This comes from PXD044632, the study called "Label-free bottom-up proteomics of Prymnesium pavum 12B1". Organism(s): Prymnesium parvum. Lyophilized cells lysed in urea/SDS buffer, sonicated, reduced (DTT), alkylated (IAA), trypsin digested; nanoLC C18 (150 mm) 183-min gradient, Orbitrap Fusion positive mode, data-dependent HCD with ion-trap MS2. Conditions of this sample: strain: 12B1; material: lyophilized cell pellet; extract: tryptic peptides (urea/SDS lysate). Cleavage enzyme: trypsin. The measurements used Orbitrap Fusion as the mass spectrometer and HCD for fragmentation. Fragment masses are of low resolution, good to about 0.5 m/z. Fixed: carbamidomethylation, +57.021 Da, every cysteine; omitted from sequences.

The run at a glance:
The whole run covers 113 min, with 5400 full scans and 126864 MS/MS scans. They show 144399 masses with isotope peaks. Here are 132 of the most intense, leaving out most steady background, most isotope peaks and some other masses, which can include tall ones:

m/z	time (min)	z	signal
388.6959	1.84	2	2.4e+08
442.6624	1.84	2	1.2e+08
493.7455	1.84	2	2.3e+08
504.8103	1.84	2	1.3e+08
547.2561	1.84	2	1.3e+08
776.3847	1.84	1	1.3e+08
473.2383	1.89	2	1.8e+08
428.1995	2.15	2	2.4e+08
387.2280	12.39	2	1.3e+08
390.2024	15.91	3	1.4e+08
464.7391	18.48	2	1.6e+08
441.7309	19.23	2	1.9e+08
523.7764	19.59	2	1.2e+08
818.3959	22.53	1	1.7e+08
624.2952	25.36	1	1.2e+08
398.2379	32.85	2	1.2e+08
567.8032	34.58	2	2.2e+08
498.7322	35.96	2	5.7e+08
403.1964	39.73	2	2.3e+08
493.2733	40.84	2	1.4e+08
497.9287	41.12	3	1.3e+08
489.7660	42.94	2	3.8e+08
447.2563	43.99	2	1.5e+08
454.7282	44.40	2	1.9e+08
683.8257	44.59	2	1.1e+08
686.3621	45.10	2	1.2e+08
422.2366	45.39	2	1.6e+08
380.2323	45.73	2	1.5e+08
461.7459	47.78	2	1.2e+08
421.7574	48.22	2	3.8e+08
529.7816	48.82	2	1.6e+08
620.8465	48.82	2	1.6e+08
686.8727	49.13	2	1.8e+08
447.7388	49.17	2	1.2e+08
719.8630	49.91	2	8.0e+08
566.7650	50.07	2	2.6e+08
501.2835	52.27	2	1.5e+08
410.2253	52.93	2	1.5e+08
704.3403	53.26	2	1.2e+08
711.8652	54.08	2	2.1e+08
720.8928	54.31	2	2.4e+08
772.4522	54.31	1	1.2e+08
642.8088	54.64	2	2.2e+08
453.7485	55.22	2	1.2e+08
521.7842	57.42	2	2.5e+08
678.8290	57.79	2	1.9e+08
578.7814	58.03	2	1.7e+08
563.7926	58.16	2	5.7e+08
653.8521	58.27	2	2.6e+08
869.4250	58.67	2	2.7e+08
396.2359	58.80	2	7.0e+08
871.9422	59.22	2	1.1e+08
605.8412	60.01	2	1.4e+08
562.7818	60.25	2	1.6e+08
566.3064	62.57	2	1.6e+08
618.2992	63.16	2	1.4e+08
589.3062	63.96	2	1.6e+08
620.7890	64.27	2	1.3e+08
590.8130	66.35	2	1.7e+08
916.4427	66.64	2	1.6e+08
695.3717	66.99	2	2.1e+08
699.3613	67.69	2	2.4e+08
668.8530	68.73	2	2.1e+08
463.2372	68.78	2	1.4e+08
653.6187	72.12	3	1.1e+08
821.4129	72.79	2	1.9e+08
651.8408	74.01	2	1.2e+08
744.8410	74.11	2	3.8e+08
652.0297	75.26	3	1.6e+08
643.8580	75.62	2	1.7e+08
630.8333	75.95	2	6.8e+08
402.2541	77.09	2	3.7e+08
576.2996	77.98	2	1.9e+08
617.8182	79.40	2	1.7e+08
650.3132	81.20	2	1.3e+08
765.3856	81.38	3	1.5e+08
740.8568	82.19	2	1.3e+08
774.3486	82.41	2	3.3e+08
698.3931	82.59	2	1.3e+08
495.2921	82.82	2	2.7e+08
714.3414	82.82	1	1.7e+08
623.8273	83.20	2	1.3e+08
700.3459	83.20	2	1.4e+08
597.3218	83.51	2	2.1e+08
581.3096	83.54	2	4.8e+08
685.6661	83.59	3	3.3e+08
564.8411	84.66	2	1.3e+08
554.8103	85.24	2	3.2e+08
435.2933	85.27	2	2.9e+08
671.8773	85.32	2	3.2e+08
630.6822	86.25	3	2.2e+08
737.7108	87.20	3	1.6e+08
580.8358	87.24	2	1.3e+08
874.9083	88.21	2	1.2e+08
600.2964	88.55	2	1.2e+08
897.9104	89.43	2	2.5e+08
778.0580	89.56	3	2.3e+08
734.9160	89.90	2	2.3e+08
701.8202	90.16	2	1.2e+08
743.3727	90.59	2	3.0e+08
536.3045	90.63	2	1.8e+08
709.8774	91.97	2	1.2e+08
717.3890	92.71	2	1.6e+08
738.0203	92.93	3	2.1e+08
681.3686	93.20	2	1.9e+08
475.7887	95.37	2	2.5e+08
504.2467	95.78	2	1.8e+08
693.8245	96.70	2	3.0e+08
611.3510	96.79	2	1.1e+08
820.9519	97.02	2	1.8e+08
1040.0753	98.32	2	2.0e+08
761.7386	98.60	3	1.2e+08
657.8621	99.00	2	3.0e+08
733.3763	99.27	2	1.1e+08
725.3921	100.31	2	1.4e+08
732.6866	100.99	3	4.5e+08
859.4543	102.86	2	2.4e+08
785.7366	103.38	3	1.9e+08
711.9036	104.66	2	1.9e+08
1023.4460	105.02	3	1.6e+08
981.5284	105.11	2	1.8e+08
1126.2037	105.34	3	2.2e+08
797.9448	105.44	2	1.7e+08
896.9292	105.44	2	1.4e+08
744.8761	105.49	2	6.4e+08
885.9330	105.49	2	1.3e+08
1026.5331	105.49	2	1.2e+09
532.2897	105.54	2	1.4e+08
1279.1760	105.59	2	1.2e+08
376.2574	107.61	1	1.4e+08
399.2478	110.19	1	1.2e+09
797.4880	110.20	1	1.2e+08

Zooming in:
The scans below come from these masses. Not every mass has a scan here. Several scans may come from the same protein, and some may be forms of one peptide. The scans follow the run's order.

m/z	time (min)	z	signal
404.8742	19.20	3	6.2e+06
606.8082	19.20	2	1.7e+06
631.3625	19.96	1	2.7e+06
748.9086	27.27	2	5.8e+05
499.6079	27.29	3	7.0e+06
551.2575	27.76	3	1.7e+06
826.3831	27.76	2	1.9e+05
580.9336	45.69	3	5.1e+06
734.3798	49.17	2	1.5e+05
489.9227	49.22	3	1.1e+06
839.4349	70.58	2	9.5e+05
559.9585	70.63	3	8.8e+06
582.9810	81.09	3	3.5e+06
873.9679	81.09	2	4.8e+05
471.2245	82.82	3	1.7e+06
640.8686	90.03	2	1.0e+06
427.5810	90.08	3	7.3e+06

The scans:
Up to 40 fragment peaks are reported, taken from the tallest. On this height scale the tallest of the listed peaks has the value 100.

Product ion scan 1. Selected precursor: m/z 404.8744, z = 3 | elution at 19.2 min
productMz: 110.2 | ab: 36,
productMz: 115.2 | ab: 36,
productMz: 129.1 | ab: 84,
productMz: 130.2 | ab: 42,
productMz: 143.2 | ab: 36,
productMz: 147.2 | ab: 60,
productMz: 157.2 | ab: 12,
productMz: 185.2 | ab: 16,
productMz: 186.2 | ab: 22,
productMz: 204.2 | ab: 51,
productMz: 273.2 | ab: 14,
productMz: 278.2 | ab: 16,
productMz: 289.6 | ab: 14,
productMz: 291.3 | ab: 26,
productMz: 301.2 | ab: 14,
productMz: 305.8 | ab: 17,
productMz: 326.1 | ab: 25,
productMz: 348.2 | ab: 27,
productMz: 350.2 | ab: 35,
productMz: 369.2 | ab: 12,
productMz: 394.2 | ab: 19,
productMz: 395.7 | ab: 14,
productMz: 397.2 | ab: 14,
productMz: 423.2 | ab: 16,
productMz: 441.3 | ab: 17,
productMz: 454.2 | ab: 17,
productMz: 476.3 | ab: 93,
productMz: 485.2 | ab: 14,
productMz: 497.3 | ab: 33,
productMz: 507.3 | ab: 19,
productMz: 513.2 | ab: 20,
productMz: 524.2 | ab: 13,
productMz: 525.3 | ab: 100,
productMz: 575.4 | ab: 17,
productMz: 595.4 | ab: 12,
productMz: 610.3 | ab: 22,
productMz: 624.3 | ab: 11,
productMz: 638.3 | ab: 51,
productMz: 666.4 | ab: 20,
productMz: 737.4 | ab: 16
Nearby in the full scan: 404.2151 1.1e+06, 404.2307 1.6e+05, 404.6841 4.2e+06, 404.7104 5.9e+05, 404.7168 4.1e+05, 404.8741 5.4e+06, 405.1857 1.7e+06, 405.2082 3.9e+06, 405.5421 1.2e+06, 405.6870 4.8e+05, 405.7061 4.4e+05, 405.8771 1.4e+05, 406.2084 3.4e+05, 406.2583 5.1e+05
Sequence: MGHAGAIVAGGSGK (99%)
Fragment matches: {"y1": 147.2, "y2": 204.2, "y3": 291.3, "y4": 348.2, "y6": 476.3, "y7": 575.4, "b3": 326.1, "b4": 397.2, "b5": 454.2, "b6": 525.3, "b7": 638.3, "b8": 737.4, "y1-H2O": 129.1, "y2-H2O": 186.2, "y3-H2O": 273.2, "b6-H2O": 507.3, "b9-H2O²⁺": 395.7, "b8²⁺ or a4": 369.2, "imm(H)": 110.2}

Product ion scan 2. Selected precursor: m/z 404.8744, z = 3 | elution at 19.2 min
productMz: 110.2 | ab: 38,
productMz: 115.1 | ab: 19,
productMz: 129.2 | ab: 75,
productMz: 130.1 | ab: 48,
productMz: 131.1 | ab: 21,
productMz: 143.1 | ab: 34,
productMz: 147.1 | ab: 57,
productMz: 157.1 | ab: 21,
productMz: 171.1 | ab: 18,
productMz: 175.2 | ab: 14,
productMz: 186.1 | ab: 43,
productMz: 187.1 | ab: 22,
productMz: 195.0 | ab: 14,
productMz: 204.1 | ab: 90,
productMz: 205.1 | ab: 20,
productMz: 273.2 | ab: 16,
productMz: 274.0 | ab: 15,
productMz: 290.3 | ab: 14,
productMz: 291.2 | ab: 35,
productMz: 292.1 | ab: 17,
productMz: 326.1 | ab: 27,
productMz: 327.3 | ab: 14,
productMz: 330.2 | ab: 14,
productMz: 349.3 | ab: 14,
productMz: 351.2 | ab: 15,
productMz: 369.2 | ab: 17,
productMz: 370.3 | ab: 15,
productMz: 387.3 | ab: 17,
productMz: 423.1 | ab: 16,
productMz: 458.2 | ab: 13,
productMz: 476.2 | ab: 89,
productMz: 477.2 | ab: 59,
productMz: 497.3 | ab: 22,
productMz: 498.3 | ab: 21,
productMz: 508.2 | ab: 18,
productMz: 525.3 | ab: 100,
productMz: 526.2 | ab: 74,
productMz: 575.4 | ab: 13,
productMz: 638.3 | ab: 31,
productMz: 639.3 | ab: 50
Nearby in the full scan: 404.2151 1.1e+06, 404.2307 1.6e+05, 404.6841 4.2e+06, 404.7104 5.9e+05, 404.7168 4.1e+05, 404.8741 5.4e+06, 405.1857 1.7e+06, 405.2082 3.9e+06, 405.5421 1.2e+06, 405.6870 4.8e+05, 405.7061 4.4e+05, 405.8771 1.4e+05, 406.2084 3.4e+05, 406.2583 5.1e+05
Same precursor as scan 1 and at about the same time. Shared peaks include scan 1's b3, b6, b7, y1, y2, y3, y6 and y7.
Sequence: MGHAGAIVAGGSGK (99%)
Fragment matches: {"y1": 147.1, "y2": 204.1, "y3": 291.2, "y6": 476.2, "y7": 575.4, "b3": 326.1, "b6": 525.3, "b7": 638.3, "y1-H2O": 129.2, "y2-H2O": 186.1, "y3-H2O": 273.2, "y4-H2O": 330.2, "y5-H2O": 387.3, "b2-H2O": 171.1, "a6": 497.3, "b8²⁺ or a4": 369.2, "imm(H)": 110.2}

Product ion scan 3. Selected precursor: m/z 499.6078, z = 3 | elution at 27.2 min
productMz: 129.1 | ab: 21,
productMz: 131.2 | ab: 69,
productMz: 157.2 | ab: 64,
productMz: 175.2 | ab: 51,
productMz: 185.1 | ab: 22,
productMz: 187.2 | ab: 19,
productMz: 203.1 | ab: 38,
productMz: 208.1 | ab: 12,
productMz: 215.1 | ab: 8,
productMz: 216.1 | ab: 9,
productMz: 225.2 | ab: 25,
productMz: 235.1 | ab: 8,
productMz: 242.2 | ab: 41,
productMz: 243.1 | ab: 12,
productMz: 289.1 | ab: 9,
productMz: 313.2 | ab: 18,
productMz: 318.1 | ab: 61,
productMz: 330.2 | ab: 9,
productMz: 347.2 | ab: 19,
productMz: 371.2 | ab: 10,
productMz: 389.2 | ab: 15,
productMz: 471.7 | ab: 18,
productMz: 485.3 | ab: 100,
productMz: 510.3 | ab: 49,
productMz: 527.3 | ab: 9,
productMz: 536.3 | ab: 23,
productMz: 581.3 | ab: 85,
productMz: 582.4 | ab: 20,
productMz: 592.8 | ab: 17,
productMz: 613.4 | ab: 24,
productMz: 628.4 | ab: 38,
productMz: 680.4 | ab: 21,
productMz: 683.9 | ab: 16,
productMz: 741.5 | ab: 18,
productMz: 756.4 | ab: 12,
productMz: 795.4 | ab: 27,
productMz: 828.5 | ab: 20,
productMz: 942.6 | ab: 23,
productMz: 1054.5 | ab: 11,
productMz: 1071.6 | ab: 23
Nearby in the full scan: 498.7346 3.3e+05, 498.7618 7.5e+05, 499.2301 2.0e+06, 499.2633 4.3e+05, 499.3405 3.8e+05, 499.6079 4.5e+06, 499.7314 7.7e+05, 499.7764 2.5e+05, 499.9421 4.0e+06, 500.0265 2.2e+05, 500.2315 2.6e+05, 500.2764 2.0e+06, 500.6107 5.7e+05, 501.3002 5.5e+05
Sequence: LQAIENSQKPVNR (99%)
Fragment matches: {"y1": 175.2, "y2": 289.1, "y4": 485.3, "y5": 613.4, "y6": 741.5, "y7": 828.5, "y8": 942.6, "y8²⁺": 471.7, "y9": 1071.6, "y9²⁺": 536.3, "y10²⁺": 592.8, "y11²⁺": 628.4, "b2": 242.2, "b3": 313.2, "b7": 756.4, "y1-H2O": 157.2, "y9-NH3": 1054.5, "b2-NH3": 225.2, "y6²⁺ or y3-NH3": 371.2, "y9-H2O²⁺ or a5": 527.3, "y12-NH3²⁺ or y12-H2O²⁺": 683.9}

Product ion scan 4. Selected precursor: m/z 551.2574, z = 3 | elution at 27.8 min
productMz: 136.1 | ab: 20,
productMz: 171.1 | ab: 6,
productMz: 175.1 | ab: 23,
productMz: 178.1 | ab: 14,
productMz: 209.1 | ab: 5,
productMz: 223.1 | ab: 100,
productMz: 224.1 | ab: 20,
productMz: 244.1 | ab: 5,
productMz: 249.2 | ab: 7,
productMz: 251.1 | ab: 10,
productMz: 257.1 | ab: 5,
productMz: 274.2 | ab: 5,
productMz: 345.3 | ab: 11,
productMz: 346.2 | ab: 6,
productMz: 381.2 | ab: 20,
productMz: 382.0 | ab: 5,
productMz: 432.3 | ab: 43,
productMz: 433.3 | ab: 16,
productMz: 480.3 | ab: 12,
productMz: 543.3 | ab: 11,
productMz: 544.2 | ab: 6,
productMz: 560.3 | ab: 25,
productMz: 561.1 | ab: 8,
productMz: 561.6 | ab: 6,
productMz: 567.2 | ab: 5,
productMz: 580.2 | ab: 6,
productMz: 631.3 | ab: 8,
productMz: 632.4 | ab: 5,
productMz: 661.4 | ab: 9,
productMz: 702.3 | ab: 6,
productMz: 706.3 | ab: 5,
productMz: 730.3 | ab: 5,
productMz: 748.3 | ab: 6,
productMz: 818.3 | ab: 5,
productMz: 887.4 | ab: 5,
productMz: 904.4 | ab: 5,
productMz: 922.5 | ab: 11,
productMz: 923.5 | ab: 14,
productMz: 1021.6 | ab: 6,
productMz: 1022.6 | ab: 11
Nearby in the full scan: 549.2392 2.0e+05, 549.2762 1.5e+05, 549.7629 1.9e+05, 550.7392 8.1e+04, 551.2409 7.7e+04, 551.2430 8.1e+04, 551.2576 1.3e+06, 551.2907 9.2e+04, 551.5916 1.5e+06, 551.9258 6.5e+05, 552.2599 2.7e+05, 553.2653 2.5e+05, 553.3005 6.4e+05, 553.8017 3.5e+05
Sequence: SYDQHVSSSTQSAVR (99%)
Fragment matches: {"y1": 175.1, "y2": 274.2, "y3": 345.3, "y4": 432.3, "y5": 560.3, "y6": 661.4, "y7": 748.3, "y9": 922.5, "y10": 1021.6, "b2": 251.1, "b5": 631.3, "b6": 730.3, "b8": 904.4, "y2-NH3": 257.1, "y5-NH3": 543.3, "b8-NH3": 887.4, "a2": 223.1, "a6": 702.3, "imm(Y)": 136.1, "y4 isotope": 433.3}

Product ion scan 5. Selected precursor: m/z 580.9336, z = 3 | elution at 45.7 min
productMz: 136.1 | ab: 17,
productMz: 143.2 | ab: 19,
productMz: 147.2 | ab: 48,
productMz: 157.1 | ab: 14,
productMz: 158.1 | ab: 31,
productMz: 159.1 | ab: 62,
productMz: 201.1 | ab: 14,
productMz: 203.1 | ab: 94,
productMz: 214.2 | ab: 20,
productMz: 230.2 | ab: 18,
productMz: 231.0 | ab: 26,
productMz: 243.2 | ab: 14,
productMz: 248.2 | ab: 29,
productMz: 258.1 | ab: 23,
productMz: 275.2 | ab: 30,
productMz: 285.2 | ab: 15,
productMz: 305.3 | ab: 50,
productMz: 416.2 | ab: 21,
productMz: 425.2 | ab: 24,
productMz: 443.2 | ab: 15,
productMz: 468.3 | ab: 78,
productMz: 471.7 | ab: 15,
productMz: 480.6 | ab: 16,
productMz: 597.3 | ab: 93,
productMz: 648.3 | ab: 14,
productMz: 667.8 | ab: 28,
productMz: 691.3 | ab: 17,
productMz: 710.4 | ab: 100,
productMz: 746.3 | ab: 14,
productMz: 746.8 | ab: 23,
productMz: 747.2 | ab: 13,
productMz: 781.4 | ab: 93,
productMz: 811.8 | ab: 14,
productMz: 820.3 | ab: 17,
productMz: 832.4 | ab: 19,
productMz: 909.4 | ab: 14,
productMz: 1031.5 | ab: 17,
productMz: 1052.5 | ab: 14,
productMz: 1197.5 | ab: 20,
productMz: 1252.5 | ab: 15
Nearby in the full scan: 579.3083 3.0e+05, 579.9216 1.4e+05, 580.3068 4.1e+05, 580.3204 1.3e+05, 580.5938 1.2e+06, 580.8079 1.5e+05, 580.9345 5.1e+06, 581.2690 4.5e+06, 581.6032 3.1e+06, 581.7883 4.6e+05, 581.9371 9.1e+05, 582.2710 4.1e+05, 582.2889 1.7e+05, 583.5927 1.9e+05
Sequence: TGTFHCQQAIEYGTK (99%)
Fragment matches: {"y1": 147.2, "y2": 248.2, "y3": 305.3, "y4": 468.3, "y5": 597.3, "y6": 710.4, "y7": 781.4, "y8": 909.4, "y10": 1197.5, "y11²⁺": 667.8, "y14²⁺": 820.3, "b2": 159.1, "b7": 832.4, "b8²⁺": 480.6, "b9": 1031.5, "y2-H2O": 230.2, "b8-H2O²⁺": 471.7, "imm(Y)": 136.1}

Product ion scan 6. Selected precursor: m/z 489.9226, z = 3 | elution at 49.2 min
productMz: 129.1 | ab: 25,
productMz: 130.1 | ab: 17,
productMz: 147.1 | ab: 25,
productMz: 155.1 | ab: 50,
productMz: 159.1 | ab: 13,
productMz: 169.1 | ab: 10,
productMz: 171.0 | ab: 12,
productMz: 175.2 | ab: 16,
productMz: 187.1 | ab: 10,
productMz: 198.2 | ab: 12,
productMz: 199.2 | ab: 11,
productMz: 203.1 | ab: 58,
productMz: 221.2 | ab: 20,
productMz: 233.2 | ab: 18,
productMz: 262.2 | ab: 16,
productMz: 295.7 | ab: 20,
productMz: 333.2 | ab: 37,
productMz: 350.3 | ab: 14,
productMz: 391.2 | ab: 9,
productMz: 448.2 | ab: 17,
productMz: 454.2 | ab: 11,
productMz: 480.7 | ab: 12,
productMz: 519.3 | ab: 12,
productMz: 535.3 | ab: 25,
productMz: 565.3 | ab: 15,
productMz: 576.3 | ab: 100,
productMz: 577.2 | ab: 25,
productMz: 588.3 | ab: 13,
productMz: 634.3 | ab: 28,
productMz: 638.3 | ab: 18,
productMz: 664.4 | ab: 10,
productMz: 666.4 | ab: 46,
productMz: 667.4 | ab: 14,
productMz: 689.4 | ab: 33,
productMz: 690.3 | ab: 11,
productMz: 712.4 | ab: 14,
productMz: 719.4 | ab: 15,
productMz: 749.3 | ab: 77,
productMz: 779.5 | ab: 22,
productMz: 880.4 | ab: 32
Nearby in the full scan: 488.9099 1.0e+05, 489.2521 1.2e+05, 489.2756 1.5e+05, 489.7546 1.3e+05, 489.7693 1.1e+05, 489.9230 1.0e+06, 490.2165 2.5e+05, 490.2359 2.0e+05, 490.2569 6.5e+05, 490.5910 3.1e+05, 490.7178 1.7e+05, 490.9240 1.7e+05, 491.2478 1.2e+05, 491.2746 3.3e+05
Sequence: LVHQGMILGADGEK (99%)
Fragment matches: {"y1": 147.1, "y3": 333.2, "y4": 448.2, "y5": 519.3, "y6": 576.3, "y7": 689.4, "b3": 350.3, "b5": 535.3, "b6": 666.4, "b7": 779.5, "a6": 638.3, "y6 isotope": 577.2, "b6 isotope": 667.4, "y7 isotope": 690.3}

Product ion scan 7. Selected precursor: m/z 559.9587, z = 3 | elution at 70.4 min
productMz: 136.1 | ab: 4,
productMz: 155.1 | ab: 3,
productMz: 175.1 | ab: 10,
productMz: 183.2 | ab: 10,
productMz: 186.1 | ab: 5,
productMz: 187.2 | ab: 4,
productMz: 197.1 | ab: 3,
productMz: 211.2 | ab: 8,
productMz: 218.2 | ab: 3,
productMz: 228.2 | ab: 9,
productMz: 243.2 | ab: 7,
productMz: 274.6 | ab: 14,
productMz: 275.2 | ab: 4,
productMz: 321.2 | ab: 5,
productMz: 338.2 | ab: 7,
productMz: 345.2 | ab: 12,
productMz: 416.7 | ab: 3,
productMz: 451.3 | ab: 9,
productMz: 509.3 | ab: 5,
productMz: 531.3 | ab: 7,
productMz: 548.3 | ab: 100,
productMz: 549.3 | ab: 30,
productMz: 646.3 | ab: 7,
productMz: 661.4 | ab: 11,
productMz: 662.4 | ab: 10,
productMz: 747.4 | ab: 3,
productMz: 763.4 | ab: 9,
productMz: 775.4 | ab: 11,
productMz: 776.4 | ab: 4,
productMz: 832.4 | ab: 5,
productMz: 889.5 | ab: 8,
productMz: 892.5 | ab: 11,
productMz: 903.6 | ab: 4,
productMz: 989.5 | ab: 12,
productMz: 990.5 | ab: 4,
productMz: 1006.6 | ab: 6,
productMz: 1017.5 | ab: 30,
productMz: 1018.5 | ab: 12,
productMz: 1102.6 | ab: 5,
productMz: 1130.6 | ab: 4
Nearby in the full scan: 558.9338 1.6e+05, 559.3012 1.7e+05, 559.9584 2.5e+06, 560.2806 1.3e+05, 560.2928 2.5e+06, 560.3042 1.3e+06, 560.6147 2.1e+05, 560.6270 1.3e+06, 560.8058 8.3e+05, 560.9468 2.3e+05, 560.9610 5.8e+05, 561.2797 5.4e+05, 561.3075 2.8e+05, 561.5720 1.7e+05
Sequence: STRPGFEGGQIPLYR (99%)
Fragment matches: {"y1": 175.1, "y2": 338.2, "y3": 451.3, "y4": 548.3, "y4²⁺": 274.6, "y5": 661.4, "y8": 903.6, "b3": 345.2, "b6": 646.3, "b7": 775.4, "b8": 832.4, "b8²⁺": 416.7, "b9": 889.5, "b10": 1017.5, "b10²⁺": 509.3, "b11": 1130.6, "y2-NH3": 321.2, "y4-NH3": 531.3, "a10": 989.5, "imm(Y)": 136.1, "y4 isotope": 549.3, "b7 isotope": 776.4, "b10 isotope": 1018.5}

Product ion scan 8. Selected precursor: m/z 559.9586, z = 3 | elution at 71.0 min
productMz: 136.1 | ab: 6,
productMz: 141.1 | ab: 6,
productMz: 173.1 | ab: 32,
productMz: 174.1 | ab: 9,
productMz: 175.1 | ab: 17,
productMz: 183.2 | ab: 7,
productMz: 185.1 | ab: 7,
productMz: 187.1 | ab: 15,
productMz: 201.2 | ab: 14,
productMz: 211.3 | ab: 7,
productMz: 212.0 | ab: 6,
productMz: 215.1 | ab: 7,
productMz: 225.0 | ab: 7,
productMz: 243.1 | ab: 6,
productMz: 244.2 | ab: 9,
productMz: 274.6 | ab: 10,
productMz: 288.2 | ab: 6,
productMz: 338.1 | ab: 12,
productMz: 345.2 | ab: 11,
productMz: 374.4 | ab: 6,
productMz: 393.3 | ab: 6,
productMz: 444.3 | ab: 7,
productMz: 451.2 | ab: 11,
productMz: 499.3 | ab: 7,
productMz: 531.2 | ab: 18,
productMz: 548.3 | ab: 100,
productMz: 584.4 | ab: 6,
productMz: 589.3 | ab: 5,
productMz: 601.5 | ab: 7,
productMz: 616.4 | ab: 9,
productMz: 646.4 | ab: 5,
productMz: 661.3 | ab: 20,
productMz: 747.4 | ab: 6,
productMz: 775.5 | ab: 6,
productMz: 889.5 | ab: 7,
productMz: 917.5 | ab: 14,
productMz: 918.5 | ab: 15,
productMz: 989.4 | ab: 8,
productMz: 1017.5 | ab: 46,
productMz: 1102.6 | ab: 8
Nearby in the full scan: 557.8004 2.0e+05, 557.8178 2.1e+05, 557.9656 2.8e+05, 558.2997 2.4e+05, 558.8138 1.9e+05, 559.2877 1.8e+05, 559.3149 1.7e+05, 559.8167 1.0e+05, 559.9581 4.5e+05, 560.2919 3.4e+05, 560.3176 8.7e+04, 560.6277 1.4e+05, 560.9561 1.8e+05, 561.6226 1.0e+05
The same precursor as scan 7. Shared peaks include scan 7's b9, b10, y1, y2, y3, y4, y4²⁺ and y5.
Sequence: STRPGFEGGQIPLYR (99%)
Fragment matches: {"y1": 175.1, "y2": 338.1, "y3": 451.2, "y4": 548.3, "y4²⁺": 274.6, "y5": 661.3, "b3": 345.2, "b3²⁺": 173.1, "b5": 499.3, "b6": 646.4, "b7": 775.5, "b9": 889.5, "b10": 1017.5, "a11": 1102.6, "y4-NH3 or y14³⁺": 531.2, "imm(Y)": 136.1}

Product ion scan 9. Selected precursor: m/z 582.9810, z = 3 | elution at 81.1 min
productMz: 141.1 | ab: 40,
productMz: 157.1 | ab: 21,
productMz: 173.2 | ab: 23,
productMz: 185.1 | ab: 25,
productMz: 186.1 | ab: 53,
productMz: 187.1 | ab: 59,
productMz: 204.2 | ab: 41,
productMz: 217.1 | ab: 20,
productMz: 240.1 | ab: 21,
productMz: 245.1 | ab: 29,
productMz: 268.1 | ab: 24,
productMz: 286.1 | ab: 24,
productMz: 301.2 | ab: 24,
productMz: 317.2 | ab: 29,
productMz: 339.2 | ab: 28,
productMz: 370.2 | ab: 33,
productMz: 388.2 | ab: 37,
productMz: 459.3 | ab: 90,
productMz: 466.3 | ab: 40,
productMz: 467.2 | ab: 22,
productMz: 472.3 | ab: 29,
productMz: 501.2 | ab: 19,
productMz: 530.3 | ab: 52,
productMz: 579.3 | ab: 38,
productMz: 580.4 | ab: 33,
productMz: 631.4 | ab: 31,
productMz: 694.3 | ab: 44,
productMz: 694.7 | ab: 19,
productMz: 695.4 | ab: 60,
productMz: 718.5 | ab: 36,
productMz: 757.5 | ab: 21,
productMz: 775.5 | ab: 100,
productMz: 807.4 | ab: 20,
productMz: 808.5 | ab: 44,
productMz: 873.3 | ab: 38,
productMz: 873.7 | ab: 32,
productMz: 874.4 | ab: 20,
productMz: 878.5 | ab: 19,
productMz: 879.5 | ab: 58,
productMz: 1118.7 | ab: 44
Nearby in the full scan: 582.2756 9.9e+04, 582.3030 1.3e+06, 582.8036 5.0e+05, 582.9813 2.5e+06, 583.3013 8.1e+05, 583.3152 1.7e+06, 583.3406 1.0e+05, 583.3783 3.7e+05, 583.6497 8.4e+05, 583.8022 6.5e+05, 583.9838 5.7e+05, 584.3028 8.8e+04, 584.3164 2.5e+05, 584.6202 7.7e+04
Sequence: GGADSLKPFVGSTAAALGK (99%)
Fragment matches: {"y2": 204.2, "y3": 317.2, "y5": 459.3, "y6": 530.3, "y7": 631.4, "y8": 718.5, "y9": 775.5, "y12": 1118.7, "b3": 186.1, "b4": 301.2, "b6": 501.2, "y2-NH3": 187.1, "y9-H2O": 757.5, "b5-H2O": 370.2, "b5 or y4": 388.2}

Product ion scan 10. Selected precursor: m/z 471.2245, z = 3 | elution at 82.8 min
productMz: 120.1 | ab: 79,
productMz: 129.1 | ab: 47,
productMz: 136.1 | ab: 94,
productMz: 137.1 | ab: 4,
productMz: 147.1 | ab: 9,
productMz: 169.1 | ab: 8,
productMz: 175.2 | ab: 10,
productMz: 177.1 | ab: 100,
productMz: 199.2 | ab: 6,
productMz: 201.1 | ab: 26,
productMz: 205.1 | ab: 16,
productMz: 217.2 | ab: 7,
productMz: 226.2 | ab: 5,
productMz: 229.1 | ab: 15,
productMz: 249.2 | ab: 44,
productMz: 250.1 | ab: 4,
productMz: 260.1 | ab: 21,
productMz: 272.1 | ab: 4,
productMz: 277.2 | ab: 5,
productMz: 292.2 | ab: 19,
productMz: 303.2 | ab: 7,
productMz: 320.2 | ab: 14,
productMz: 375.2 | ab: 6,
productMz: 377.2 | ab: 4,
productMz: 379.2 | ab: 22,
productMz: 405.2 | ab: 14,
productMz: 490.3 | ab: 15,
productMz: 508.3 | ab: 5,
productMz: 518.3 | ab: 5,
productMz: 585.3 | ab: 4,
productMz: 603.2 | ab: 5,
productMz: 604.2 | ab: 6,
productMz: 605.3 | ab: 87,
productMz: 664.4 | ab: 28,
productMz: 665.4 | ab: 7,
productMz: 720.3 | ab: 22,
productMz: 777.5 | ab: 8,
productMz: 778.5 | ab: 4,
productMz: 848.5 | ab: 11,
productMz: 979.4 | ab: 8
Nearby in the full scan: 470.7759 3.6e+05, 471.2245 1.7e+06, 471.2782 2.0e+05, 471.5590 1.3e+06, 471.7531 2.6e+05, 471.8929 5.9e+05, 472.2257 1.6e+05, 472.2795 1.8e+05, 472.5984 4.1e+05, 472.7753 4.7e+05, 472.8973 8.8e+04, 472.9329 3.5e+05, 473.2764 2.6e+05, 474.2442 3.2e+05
Sequence: GFDLMKDPEGFR (99%)
Fragment matches: {"y1": 175.2, "y3": 379.2, "y5": 605.3, "y6": 720.3, "y7": 848.5, "y8": 979.4, "y10²⁺": 604.2, "b2": 205.1, "b3": 320.2, "b4²⁺": 217.2, "a2": 177.1, "a3": 292.2, "a4": 405.2, "a6": 664.4, "y8²⁺ or y4-H2O": 490.3, "imm(F)": 120.1}

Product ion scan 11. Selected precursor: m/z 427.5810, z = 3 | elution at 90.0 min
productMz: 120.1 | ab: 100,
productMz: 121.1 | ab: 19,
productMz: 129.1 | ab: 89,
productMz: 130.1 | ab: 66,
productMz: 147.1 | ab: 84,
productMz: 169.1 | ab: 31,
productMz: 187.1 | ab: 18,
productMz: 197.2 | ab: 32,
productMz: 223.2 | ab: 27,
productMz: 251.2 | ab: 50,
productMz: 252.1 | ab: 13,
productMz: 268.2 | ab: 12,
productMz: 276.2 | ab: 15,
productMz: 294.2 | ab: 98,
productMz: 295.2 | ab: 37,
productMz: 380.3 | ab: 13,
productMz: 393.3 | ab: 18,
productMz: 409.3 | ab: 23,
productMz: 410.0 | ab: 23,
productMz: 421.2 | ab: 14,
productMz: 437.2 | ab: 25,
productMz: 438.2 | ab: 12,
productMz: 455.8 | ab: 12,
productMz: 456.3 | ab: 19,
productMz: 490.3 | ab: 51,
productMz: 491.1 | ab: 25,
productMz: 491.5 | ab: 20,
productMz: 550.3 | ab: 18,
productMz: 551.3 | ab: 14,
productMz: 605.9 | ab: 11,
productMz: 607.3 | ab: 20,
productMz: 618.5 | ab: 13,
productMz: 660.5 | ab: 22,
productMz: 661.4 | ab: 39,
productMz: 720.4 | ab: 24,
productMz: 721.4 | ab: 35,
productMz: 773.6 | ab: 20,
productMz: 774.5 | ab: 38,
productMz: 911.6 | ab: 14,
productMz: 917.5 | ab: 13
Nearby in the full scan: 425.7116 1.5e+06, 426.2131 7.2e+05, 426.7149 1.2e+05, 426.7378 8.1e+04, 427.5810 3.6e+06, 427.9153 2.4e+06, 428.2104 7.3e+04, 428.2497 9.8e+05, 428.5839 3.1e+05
Sequence: AGELHLGLPVFK (99%)
Fragment matches: {"y1": 147.1, "y2": 294.2, "y3": 393.3, "y3²⁺": 197.2, "y4": 490.3, "y6": 660.5, "y7": 773.6, "y8²⁺": 456.3, "b2": 129.1, "y2-H2O": 276.2, "imm(F)": 120.1}

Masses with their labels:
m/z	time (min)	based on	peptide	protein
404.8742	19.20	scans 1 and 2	MGHAGAIVAGGSGK	Succinate--CoA ligase [ADP-forming] subunit alpha, mitochondrial (A0AB34J7W1)
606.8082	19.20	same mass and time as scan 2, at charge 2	MGHAGAIVAGGSGK	Succinate--CoA ligase [ADP-forming] subunit alpha, mitochondrial (A0AB34J7W1)
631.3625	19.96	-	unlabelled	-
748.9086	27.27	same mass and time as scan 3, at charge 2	LQAIENSQKPVNR	TauD/TfdA-like domain-containing protein (A0AB34JVA2)
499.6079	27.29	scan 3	LQAIENSQKPVNR	TauD/TfdA-like domain-containing protein (A0AB34JVA2)
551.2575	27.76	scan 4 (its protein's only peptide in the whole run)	SYDQHVSSSTQSAVR	Tetraspanin (A0AB34I9P2) (rests on one peptide)
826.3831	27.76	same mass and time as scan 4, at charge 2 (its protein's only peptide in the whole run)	SYDQHVSSSTQSAVR	Tetraspanin (A0AB34I9P2) (rests on one peptide)
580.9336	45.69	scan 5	TGTFHCQQAIEYGTK	Succinate--CoA ligase [ADP-forming] subunit alpha, mitochondrial (A0AB34J7W1)
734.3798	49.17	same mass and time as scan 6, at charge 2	LVHQGMILGADGEK	leucine--tRNA ligase (A0AB34JT32)
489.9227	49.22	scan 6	LVHQGMILGADGEK	leucine--tRNA ligase (A0AB34JT32)
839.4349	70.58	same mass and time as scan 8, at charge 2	STRPGFEGGQIPLYR	Large ribosomal subunit protein uL15/eL18 domain-containing protein (A0AB34J2S0)
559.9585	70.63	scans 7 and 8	STRPGFEGGQIPLYR	Large ribosomal subunit protein uL15/eL18 domain-containing protein (A0AB34J2S0)
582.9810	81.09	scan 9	GGADSLKPFVGSTAAALGK	Chalcone isomerase domain-containing protein (A0AB34ICK5)
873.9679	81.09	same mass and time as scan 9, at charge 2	GGADSLKPFVGSTAAALGK	Chalcone isomerase domain-containing protein (A0AB34ICK5)
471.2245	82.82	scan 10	GFDLMKDPEGFR	TauD/TfdA-like domain-containing protein (A0AB34JVA2)
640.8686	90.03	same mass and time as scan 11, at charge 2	AGELHLGLPVFK	Succinate--CoA ligase [ADP-forming] subunit alpha, mitochondrial (A0AB34J7W1)
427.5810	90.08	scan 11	AGELHLGLPVFK	Succinate--CoA ligase [ADP-forming] subunit alpha, mitochondrial (A0AB34J7W1)

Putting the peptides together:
- Scans 1, 2, 5 and 11: 3 peptides of Succinate--CoA ligase [ADP-forming] subunit alpha, mitochondrial (AB1Y20_003995, A0AB34J7W1). These scans cover residues 28-42, 52-63 and 255-268 of its 304 residues.
- Scans 3 and 10: 2 peptides of TauD/TfdA-like domain-containing protein (AB1Y20_019247, A0AB34JVA2). These scans cover residues 130-141 and 296-308 of its 431 residues.